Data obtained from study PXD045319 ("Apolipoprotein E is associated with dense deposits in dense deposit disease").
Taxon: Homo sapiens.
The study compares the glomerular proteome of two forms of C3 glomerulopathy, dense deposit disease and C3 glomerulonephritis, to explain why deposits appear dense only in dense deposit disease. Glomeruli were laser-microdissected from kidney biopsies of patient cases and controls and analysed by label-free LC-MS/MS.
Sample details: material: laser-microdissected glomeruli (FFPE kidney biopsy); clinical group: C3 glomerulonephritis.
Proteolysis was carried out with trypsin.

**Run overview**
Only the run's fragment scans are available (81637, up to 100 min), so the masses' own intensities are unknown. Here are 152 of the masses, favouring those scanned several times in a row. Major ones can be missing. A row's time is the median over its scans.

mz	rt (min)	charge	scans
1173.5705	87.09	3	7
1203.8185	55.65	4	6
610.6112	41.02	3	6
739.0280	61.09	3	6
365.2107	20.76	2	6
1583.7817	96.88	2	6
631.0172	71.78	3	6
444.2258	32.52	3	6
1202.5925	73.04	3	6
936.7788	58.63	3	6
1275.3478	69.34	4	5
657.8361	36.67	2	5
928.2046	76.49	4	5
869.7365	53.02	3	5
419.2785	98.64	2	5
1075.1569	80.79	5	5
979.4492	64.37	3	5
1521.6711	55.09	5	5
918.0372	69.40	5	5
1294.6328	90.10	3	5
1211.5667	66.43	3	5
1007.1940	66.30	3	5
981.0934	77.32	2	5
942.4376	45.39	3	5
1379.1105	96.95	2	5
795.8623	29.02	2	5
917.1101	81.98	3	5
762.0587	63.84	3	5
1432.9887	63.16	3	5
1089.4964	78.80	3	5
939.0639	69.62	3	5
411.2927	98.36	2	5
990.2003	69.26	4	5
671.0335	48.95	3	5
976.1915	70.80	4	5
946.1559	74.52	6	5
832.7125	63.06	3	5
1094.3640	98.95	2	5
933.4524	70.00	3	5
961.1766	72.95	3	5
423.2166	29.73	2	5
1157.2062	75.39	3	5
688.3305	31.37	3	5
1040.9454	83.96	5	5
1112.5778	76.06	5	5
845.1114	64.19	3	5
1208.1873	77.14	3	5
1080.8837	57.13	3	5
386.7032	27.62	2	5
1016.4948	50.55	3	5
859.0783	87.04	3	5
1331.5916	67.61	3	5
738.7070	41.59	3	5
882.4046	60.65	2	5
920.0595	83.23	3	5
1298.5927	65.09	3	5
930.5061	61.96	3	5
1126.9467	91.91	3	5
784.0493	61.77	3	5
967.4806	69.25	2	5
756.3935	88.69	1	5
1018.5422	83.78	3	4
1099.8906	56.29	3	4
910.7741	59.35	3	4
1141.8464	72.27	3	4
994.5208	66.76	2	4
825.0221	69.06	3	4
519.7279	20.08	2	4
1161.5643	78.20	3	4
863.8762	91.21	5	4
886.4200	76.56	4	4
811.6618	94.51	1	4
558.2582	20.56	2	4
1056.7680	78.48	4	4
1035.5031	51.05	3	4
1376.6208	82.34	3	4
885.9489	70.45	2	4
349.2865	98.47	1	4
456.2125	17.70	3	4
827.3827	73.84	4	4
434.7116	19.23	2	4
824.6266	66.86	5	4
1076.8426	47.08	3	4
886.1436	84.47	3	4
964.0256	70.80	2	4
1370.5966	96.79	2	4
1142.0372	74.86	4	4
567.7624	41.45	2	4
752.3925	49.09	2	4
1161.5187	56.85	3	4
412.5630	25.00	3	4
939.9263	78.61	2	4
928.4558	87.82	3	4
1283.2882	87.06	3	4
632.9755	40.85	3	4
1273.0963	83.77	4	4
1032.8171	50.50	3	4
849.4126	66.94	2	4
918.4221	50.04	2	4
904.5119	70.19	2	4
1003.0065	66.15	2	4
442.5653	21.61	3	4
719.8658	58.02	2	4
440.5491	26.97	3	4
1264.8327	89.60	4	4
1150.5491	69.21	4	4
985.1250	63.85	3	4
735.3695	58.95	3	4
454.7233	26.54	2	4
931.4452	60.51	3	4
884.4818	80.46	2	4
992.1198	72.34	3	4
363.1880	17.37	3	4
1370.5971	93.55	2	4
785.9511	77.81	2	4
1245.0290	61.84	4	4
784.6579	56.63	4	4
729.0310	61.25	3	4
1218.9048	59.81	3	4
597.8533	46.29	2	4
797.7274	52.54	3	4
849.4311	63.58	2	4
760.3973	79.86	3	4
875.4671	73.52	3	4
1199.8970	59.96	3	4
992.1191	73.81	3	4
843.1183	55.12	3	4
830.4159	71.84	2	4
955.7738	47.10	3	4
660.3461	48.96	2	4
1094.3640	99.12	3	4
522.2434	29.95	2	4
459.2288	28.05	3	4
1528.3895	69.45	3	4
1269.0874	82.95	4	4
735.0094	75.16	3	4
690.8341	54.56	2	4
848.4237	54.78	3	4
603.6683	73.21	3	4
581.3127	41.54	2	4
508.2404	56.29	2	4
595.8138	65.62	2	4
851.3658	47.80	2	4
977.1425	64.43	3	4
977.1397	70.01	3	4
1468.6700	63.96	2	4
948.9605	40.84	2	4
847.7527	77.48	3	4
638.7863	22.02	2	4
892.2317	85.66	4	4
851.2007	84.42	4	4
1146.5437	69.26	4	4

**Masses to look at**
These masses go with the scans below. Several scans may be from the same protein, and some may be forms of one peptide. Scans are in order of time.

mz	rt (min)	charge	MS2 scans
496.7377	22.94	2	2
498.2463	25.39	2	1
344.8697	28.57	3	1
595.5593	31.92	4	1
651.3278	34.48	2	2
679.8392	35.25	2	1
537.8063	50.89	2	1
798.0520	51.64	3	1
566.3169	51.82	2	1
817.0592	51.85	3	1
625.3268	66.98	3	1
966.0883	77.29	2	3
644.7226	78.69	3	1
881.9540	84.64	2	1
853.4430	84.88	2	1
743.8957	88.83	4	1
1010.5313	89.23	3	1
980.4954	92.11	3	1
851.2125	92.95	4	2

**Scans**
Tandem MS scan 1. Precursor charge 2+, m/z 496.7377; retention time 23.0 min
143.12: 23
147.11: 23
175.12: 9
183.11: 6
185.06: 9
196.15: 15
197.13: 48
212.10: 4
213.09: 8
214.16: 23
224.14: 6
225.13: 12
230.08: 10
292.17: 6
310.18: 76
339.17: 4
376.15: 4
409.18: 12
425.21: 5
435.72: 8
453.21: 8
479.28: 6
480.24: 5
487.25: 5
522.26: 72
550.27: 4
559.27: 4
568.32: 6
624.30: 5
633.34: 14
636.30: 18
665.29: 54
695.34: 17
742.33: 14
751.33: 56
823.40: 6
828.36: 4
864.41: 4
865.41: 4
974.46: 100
Match: QIDNPDYK, 0.99
From: Calreticulin (CALR, P27797)
Assignments:
y2	310.18
y4	522.26
y6	751.33
b6-H2O	665.29
y1	147.11
a2	214.16
y5	636.30
b2-NH3	225.13
internal DN	230.08
b4-H2O	453.21
internal PD	213.09
y2-H2O	292.17
b2-H2O	224.14
y3	425.21
b3-H2O	339.17
internal NP	212.10
b7-H2O	828.36
internal PDY	376.15
b5-H2O	550.27

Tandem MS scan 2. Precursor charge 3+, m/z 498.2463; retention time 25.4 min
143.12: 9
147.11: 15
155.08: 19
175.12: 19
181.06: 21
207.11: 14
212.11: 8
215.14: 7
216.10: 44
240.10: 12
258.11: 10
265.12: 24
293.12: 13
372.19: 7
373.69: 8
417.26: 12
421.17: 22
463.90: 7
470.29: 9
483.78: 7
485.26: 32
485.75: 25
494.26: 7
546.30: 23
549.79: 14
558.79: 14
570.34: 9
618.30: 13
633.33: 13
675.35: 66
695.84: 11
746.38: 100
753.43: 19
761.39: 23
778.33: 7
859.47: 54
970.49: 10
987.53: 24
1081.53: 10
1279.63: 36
Match: FQSAAIGALQEASEA, 0.75; else something unlisted, 0.25
From: Histone H3.3 (H3-3A, P84243) (or a close relative), if the peptide is right
Assignments:
b8	746.38
b7	675.35
b9	859.47
b10	987.53
b10-NH3	970.49

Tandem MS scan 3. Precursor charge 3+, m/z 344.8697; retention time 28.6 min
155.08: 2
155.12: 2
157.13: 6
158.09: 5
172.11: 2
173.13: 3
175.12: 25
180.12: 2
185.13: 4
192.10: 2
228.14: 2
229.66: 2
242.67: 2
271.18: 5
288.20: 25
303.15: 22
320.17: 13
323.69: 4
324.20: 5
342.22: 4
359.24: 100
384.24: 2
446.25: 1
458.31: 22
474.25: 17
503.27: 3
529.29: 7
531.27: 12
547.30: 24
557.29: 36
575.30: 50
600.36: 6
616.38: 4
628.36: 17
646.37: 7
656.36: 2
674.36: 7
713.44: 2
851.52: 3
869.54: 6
Match: YRPGTVALR, 0.99
From: Histone H3.3 (H3-3A, P84243) (or a close relative)
Assignments:
y3	359.24
b5	575.30
b5-H2O	557.29
y1	175.12
y2	288.20
a5	547.30
y4	458.31
b2-NH3	303.15
b4	474.25
b2	320.17
a6	646.37
b6	674.36
internal AL-CO	157.13
y8	869.54
y2-NH3	271.18
y1-NH3	158.09
internal AL	185.13
y6	616.38
y3-NH3	342.22
y8-H2O	851.52
y3^2+	180.12
y7	713.44
b6-H2O	656.36
y4^2+	229.66
internal PG	155.08
a4	446.25

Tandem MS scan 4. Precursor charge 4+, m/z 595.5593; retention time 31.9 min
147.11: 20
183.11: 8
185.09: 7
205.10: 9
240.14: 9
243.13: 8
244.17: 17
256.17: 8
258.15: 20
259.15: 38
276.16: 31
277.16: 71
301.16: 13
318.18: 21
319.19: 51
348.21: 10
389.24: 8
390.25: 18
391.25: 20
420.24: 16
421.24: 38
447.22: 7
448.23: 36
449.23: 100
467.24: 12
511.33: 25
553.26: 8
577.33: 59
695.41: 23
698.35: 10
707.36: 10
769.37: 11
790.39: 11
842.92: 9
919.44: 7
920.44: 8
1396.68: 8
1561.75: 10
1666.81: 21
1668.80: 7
Match: EDQSEDKKRPSLPSSPSPGLPK, 0.60; else something unlisted, 0.40
From: Transforming growth factor beta-1-induced transcript 1 protein (TGFB1I1, O43294), if the peptide is right
Assignments:
y5	511.33
y7	695.41
b15-H2O	1666.81
y1	147.11
y2	244.17
b14-H2O^2+	790.39
y7^2+	348.21
b12-H2O^2+	698.35
b12^2+	707.36
b15^2+	842.92
b12-NH3	1396.68
y5^2+	256.17

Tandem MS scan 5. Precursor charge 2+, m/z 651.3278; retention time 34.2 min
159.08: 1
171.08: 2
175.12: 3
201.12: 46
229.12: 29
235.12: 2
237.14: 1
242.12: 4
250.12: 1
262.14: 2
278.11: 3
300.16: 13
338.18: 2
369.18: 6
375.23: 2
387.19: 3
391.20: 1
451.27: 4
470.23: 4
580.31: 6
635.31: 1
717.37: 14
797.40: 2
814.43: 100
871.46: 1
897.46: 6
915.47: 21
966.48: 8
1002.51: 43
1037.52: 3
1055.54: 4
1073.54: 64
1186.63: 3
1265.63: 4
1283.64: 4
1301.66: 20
Match: DIASTPHELYR, 0.99
From: Collagen alpha-2(VI) chain (COL6A2, P12110)
Assignments:
y6	814.43
y9	1073.54
a2	201.12
y8	1002.51
b2	229.12
y7	915.47
p	1301.66
y5	717.37
b3	300.16
b4-H2O	369.18
y4	580.31
y7-H2O	897.46
y3	451.27
y9-H2O	1055.54
b5-H2O	470.23
y1	175.12
b4	387.19
y10	1186.63
y2	338.18
y6-NH3	797.40
internal PH	235.12
internal AS	159.08

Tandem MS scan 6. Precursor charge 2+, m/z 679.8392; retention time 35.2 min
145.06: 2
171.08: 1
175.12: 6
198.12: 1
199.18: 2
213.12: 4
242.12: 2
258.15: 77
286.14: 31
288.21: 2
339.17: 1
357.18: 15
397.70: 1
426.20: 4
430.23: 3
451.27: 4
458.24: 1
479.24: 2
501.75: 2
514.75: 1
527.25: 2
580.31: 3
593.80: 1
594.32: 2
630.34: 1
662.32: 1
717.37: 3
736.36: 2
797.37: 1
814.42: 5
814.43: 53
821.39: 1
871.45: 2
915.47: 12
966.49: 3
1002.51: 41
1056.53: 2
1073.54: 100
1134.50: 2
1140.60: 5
Match: (cam)-DIASTPHELYR, 0.50; else D(cam)IASTPHELYR, 0.10; else something unlisted, 0.40
Too few site-determining ions to place the modification firmly.
From: Collagen alpha-2(VI) chain (COL6A2, P12110), if the peptide is right
Assignments for the first candidate:
y9	1073.54
a2	258.15
y8	1002.51
b2	286.14
b3	357.18
y7	915.47
y1	175.12
y6	814.42
b4-H2O	426.20
y3	451.27
y4	580.31
y5	717.37
y9-NH3	1056.53
a1	145.06
y8^2+	501.75
b5-H2O	527.25
b3-H2O	339.17
y7^2+	458.24

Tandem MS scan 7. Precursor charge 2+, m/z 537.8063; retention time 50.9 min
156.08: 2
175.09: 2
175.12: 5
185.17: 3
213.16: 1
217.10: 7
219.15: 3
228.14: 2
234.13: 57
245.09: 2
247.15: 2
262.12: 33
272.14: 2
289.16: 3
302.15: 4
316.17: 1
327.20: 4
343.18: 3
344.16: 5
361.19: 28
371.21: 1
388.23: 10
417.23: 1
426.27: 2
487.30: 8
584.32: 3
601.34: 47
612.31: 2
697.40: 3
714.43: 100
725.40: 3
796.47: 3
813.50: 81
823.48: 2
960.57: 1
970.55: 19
Match: NFVINVVNR, 0.99
From: Collagen alpha-2(VI) chain (COL6A2, P12110)
Assignments:
y6	714.43
y7	813.50
a2	234.13
y5	601.34
b2	262.12
b3	361.19
y3	388.23
y4	487.30
y1	175.12
b3-NH3	344.16
internal VIN	327.20
y6-NH3	697.40
internal FV-CO	219.15
y5-NH3	584.32
y2	289.16
internal VI-CO	185.17
y7-NH3	796.47
b3-H2O	343.18
internal IN	228.14
b2-NH3	245.09
y2-NH3	272.14
internal FV	247.15
internal VINV	426.27
y3-NH3	371.21
y8	960.57
internal VI	213.16

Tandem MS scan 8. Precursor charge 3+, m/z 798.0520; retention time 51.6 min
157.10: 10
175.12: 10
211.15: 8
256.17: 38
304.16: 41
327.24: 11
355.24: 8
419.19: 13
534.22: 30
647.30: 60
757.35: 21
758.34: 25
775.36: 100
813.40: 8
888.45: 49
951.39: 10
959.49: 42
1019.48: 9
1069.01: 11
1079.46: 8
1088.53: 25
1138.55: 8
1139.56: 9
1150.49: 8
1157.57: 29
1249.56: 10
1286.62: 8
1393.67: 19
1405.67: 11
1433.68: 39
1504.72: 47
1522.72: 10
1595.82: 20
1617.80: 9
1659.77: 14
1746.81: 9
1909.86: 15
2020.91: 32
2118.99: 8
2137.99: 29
Match: VGVVQYSHEGTFEAIQLDDER, 0.99
From: Collagen alpha-2(VI) chain (COL6A2, P12110)
Assignments:
y6	775.36
y5	647.30
y7	888.45
b14	1504.72
y8	959.49
y2	304.16
b13	1433.68
b3	256.17
y17-NH3	2020.91
y4	534.22
b11	1157.57
y9	1088.53
y6-NH3	758.34
y6-H2O	757.35
y12	1393.67
y16	1909.86
y14	1659.77
y3	419.19
a4	327.24
y18^2+	1069.01
b2	157.10
y1	175.12
y13	1522.72
y17^2+	1019.48
b11-H2O	1139.56
b15	1617.80
y15	1746.81
b4	355.24
y18-H2O	2118.99
b12-H2O	1286.62

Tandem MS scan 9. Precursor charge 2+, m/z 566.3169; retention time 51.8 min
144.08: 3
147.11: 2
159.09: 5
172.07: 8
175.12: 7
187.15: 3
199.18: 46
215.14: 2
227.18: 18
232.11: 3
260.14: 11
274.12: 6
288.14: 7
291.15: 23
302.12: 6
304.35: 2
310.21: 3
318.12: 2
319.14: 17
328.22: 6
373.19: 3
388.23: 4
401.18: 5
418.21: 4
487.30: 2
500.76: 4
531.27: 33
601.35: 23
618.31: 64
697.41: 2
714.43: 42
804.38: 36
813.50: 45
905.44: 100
Relative to scan 7, this peptide measures about 57.02 Da heavier. The peaks in common include scan 7's y1, y3, y4, y5, y6 and y7. Shifted by that mass: that scan's b2 to 319.14, b3 to 418.21.
Match: (cam)-NFVINVVNR, 0.65; else something unlisted, 0.35
From: Collagen alpha-2(VI) chain (COL6A2, P12110), if the peptide is right
Assignments:
y7	813.50
y6	714.43
a2	291.15
y5	601.35
b2	319.14
b1	172.07
y1	175.12
b2-NH3	302.12
b3-NH3	401.18
b3	418.21
y3	388.23
a1	144.08
y4	487.30
y6-NH3	697.41

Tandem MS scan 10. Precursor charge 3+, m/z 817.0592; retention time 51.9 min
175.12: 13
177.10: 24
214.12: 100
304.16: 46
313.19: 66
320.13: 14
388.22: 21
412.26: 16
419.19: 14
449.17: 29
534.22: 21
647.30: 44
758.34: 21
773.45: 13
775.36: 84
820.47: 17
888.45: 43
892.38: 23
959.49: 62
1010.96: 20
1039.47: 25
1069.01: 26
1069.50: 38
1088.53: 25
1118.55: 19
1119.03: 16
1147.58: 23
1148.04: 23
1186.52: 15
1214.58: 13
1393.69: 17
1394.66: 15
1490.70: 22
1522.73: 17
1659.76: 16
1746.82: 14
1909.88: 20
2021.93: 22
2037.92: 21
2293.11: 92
Compared with scan 8, this peptide measures about 57.02 Da heavier. The peaks in common include that scan's y8, y9, y12, y13, y14, y15, y16 and y18^2+. Moved by the same mass: that scan's b2 to 214.12, b3 to 313.19, b4 to 412.26, b11 to 1214.58, b13 to 1490.70.
Match: (cam)-VGVVQYSHEGTFEAIQLDDER, 0.80; else something unlisted, 0.20
From: Collagen alpha-2(VI) chain (COL6A2, P12110), if the peptide is right
Assignments:
b2	214.12
y20	2293.11
y6	775.36
b3	313.19
y8	959.49
y2	304.16
y5	647.30
y7	888.45
y18^2+	1069.01
y9	1088.53
b13	1490.70
y4	534.22
y17	2037.92
y6-NH3	758.34
y16	1909.88
y17-NH3^2+	1010.96
y19^2+	1118.55
y12	1393.69
y13	1522.73
y14	1659.76
b4	412.26
y15	1746.82
y3	419.19
b11	1214.58
y1	175.12

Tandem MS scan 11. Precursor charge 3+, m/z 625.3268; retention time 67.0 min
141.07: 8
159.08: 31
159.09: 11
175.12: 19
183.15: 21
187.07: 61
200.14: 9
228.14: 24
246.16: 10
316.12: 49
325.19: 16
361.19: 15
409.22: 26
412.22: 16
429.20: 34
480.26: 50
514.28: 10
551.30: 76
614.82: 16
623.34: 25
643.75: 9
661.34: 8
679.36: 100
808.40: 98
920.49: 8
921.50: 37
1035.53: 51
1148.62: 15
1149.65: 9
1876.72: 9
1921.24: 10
Match: GEELLSPLNLEQAAYAR, 0.99
From: Unconventional myosin-Ic (MYO1C, O00159)
Assignments:
y6	679.36
y7	808.40
y5	551.30
b2	187.07
y9	1035.53
y4	480.26
b3	316.12
b4	429.20
a2	159.08
y3	409.22
y11^2+	623.34
internal LN	228.14
y1	175.12
internal SPLN	412.22
y11-NH3^2+	614.82
y10	1148.62
y2	246.16
internal LN-CO	200.14

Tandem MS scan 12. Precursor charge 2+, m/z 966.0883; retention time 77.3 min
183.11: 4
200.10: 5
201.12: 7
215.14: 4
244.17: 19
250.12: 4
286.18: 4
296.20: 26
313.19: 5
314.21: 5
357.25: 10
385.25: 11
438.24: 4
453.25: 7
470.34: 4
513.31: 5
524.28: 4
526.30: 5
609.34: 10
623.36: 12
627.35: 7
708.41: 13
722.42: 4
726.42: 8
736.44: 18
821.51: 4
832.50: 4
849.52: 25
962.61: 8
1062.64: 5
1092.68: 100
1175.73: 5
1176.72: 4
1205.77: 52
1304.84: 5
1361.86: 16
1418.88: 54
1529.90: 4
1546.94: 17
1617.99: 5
Match: VTIAQGGVLPNIQAVLLPK, 0.99
From: Histone H2AX (H2AX, P16104) (or a close relative)
Assignments:
y10	1092.68
y14	1418.88
y11	1205.77
b3-H2O	296.20
y2	244.17
y15	1546.94
y13	1361.86
b8-H2O	708.41
internal PNIQAV	623.36
b4	385.25
b7-H2O	609.34
y3	357.25
b8	726.42
b7	627.35
b2	201.12
internal PNIQ	453.25
y12	1304.84
y16	1617.99
internal IAQ	313.19
b5	513.31
internal AQ	200.10
b3	314.21
internal PNIQA	524.28
b2-H2O	183.11
y4	470.34
internal TI	215.14
internal TIA	286.18

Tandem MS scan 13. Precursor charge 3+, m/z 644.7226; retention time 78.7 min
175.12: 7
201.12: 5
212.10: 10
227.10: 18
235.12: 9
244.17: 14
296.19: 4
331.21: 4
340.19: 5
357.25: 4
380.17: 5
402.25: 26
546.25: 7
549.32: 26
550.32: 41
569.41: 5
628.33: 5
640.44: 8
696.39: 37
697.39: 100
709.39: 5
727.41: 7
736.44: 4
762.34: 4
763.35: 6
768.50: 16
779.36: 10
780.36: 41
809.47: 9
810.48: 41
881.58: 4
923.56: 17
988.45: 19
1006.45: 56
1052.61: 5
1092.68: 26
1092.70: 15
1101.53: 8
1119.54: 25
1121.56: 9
Against scan 12, the neutral mass is about 0.98 Da heavier. Recurring here: scan 12's b2, y2, y3 and y10. Moved by the same mass: scan 12's b7 to 628.33, b8 to 727.41.
Match: VTIAQ(deam)GGVLPNIQAVLLPK, 0.90
From: Histone H2AX (H2AX, P16104) (or a close relative)
Assignments:
y10	1092.68
y7	768.50
y2	244.17
y6	640.44
b8	727.41
b8-H2O	709.39
b2	201.12
y5	569.41
b7	628.33
y3	357.25
y8	881.58
b3-H2O	296.19

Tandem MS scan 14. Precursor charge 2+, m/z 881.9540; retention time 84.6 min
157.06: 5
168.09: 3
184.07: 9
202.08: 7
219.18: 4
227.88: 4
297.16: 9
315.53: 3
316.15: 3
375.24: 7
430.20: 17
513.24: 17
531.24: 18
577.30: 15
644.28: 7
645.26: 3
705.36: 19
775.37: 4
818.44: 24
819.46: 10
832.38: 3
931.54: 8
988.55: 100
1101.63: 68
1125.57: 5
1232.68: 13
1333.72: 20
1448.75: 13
Match: (cam)-GSLDTMLGLLQSDLSR, 0.70; else something unlisted, 0.30
From: Transforming growth factor beta-1-induced transcript 1 protein (TGFB1I1, O43294), if the peptide is right
Assignments:
y9	988.55
y10	1101.63
y7	818.44
y12	1333.72
y6	705.36
b5	531.24
b4	430.20
b5-H2O	513.24
y5	577.30
y13	1448.75
y11	1232.68
b2-H2O	184.07
b3-H2O	297.16
y8	931.54
b6-H2O	644.28
b2	202.08
y3	375.24
b7	775.37
b8	832.38
internal SLD	316.15

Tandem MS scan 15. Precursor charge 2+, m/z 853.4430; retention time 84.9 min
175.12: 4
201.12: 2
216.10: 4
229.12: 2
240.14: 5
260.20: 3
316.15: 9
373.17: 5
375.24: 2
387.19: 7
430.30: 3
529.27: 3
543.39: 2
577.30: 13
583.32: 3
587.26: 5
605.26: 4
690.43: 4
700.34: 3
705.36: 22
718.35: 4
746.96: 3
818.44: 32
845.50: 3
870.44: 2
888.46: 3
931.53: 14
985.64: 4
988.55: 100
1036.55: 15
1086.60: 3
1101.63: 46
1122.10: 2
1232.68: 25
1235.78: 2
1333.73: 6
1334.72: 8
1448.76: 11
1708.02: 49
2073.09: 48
Match: GSLDTMLGLLQSDLSR, 0.99
From: Transforming growth factor beta-1-induced transcript 1 protein (TGFB1I1, O43294)
Assignments:
y9	988.55
y10	1101.63
y7	818.44
y11	1232.68
y6	705.36
y8	931.53
y5	577.30
y13	1448.76
internal SLD	316.15
y12	1333.73
b4	373.17
b6-H2O	587.26
b3-H2O	240.14
b7	718.35
internal QS	216.10
b6	605.26
y1	175.12
b9	888.46
b7-H2O	700.34
b9-H2O	870.44
y3	375.24
internal LD	229.12
internal SL	201.12

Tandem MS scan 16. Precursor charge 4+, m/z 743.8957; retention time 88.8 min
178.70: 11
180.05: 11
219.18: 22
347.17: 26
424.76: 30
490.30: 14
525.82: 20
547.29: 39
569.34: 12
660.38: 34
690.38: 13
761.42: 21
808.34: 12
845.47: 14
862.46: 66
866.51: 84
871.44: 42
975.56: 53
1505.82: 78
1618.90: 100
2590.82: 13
Match: KQNVVPTVLALGSDVDM(ox)DVLTTLSLGDR, 0.90
From: Collagen alpha-2(VI) chain (COL6A2, P12110)
Assignments:
b16-H2O	1618.90
b8	866.51
y8	862.46
y9	975.56
y5	547.29
b8-H2O^2+	424.76
y3	347.17
y7	761.42
b10^2+	525.82
b9^2+	490.30
b5	569.34

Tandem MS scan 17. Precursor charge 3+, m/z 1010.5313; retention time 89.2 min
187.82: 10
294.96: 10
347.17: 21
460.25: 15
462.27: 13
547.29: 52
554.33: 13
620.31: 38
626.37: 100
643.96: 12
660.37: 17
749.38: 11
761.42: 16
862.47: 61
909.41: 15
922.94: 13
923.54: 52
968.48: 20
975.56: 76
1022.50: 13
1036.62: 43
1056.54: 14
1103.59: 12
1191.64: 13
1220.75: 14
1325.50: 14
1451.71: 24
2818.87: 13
Match: (cam)-KQNVVPTVLALGSDVDM(ox)DVLTTLSLGDR, 0.30; else K(cam)QNVVPTVLALGSDVDM(ox)DVLTTLSLGDR, 0.05; else something unlisted, 0.65
Too few site-determining ions to place the modification firmly.
From: Collagen alpha-2(VI) chain (COL6A2, P12110), if the peptide is right
Assignments for the first candidate:
b5	626.37
y9	975.56
y8	862.47
b8	923.54
y5	547.29
b9	1036.62
y13	1451.71
y3	347.17
y6	660.37
y7	761.42
y4	460.25
b11	1220.75
b10^2+	554.33
b8^2+	462.27
y21^2+	1103.59

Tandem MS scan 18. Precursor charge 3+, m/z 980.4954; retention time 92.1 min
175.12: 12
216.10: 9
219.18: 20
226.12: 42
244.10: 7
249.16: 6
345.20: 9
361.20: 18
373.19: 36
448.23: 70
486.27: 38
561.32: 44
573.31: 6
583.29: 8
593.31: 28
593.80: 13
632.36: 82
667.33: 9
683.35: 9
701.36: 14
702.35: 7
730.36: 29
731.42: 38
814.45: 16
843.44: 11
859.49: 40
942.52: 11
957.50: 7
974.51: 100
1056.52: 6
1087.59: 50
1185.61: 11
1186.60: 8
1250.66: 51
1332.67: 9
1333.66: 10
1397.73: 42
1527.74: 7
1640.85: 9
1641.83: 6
Match: (pyro)-QFVPQFISQLQNEFYLDQVALSWR, 0.98
From: Collagen alpha-2(VI) chain (COL6A2, P12110)
Assignments:
y8	974.51
y5	632.36
y3	448.23
y10	1250.66
y9	1087.59
y4	561.32
y11	1397.73
internal PQ	226.12
y7	859.49
y6	731.42
internal PQFI	486.27
internal PQF	373.19
b6	730.36
y2	361.20
internal PQFISQ	701.36
y1	175.12
b7	843.44
internal SQ	216.10
y22-NH3^2+	1332.67
b5	583.29
internal PQFIS	573.31

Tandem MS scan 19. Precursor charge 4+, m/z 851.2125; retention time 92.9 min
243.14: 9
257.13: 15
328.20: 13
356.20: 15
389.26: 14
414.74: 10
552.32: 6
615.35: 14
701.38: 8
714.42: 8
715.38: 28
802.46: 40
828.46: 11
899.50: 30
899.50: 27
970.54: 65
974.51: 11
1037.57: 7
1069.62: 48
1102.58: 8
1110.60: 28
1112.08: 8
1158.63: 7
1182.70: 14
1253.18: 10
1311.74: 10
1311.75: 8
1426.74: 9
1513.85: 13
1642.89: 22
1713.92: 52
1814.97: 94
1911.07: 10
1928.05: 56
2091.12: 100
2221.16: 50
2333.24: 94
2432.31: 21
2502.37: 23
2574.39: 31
Match: VGAGAPVYLAAVLEYLTAEILELAGN(deam)AARDNKK, 0.95
From: Histone H2AX (H2AX, P16104) (or a close relative)
Assignments:
y19	2091.12
y21	2333.24
y17	1814.97
b11	970.54
y18	1928.05
y16	1713.92
b12	1069.62
y7	802.46
y24	2574.39
b10	899.50
y20^2+	1110.60
b8	715.38
y15	1642.89
y22	2432.31
internal GAGA	257.13
b5	356.20
b13	1182.70
y3	389.26
internal PVYLAA	615.35
y14	1513.85
a5	328.20
y9	974.51
b9	828.46
b14	1311.74
internal LE	243.14
y11	1158.63
b7	552.32

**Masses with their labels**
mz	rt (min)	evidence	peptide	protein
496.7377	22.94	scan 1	QIDNPDYK	CALR
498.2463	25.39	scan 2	FQSAAIGALQEASEA (uncertain)	H3-3A (or a close relative), if the peptide is right
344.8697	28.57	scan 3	YRPGTVALR	H3-3A (or a close relative)
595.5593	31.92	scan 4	EDQSEDKKRPSLPSSPSPGLPK (uncertain)	TGFB1I1, if the peptide is right
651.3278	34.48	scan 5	DIASTPHELYR	COL6A2
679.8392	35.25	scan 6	(cam)-DIASTPHELYR (only a guess)	COL6A2, if the peptide is right
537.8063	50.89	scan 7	NFVINVVNR	COL6A2
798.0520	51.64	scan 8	VGVVQYSHEGTFEAIQLDDER	COL6A2
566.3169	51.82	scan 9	(cam)-NFVINVVNR (uncertain)	COL6A2, if the peptide is right
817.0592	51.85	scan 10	(cam)-VGVVQYSHEGTFEAIQLDDER (uncertain)	COL6A2, if the peptide is right
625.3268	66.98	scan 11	GEELLSPLNLEQAAYAR	MYO1C
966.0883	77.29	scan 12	VTIAQGGVLPNIQAVLLPK	H2AX (or a close relative)
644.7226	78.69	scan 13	VTIAQ(deam)GGVLPNIQAVLLPK	H2AX (or a close relative)
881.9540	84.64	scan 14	(cam)-GSLDTMLGLLQSDLSR (uncertain)	TGFB1I1, if the peptide is right
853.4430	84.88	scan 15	GSLDTMLGLLQSDLSR	TGFB1I1
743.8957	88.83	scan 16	KQNVVPTVLALGSDVDM(ox)DVLTTLSLGDR	COL6A2
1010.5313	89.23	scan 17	(cam)-KQNVVPTVLALGSDVDM(ox)DVLTTLSLGDR (only a guess)	COL6A2, if the peptide is right
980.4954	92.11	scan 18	(pyro)-QFVPQFISQLQNEFYLDQVALSWR	COL6A2
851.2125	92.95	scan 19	VGAGAPVYLAAVLEYLTAEILELAGN(deam)AARDNKK	H2AX (or a close relative)

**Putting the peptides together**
- Scans 5, 7, 8, 16 and 18: 5 peptides of Collagen alpha-2(VI) chain (COL6A2, P12110). These scans cover residues 72-95, 203-213, 636-644, 660-680 and 966-993 of its 1019 residues. Scans 6, 9, 10 and 17 may belong here too.
- Scans 12, 13 and 19: 2 peptides of Histone H2AX (H2AX, P16104). These scans cover residues 44-76 and 101-119 of its 143 residues. Each could also come from a close relative.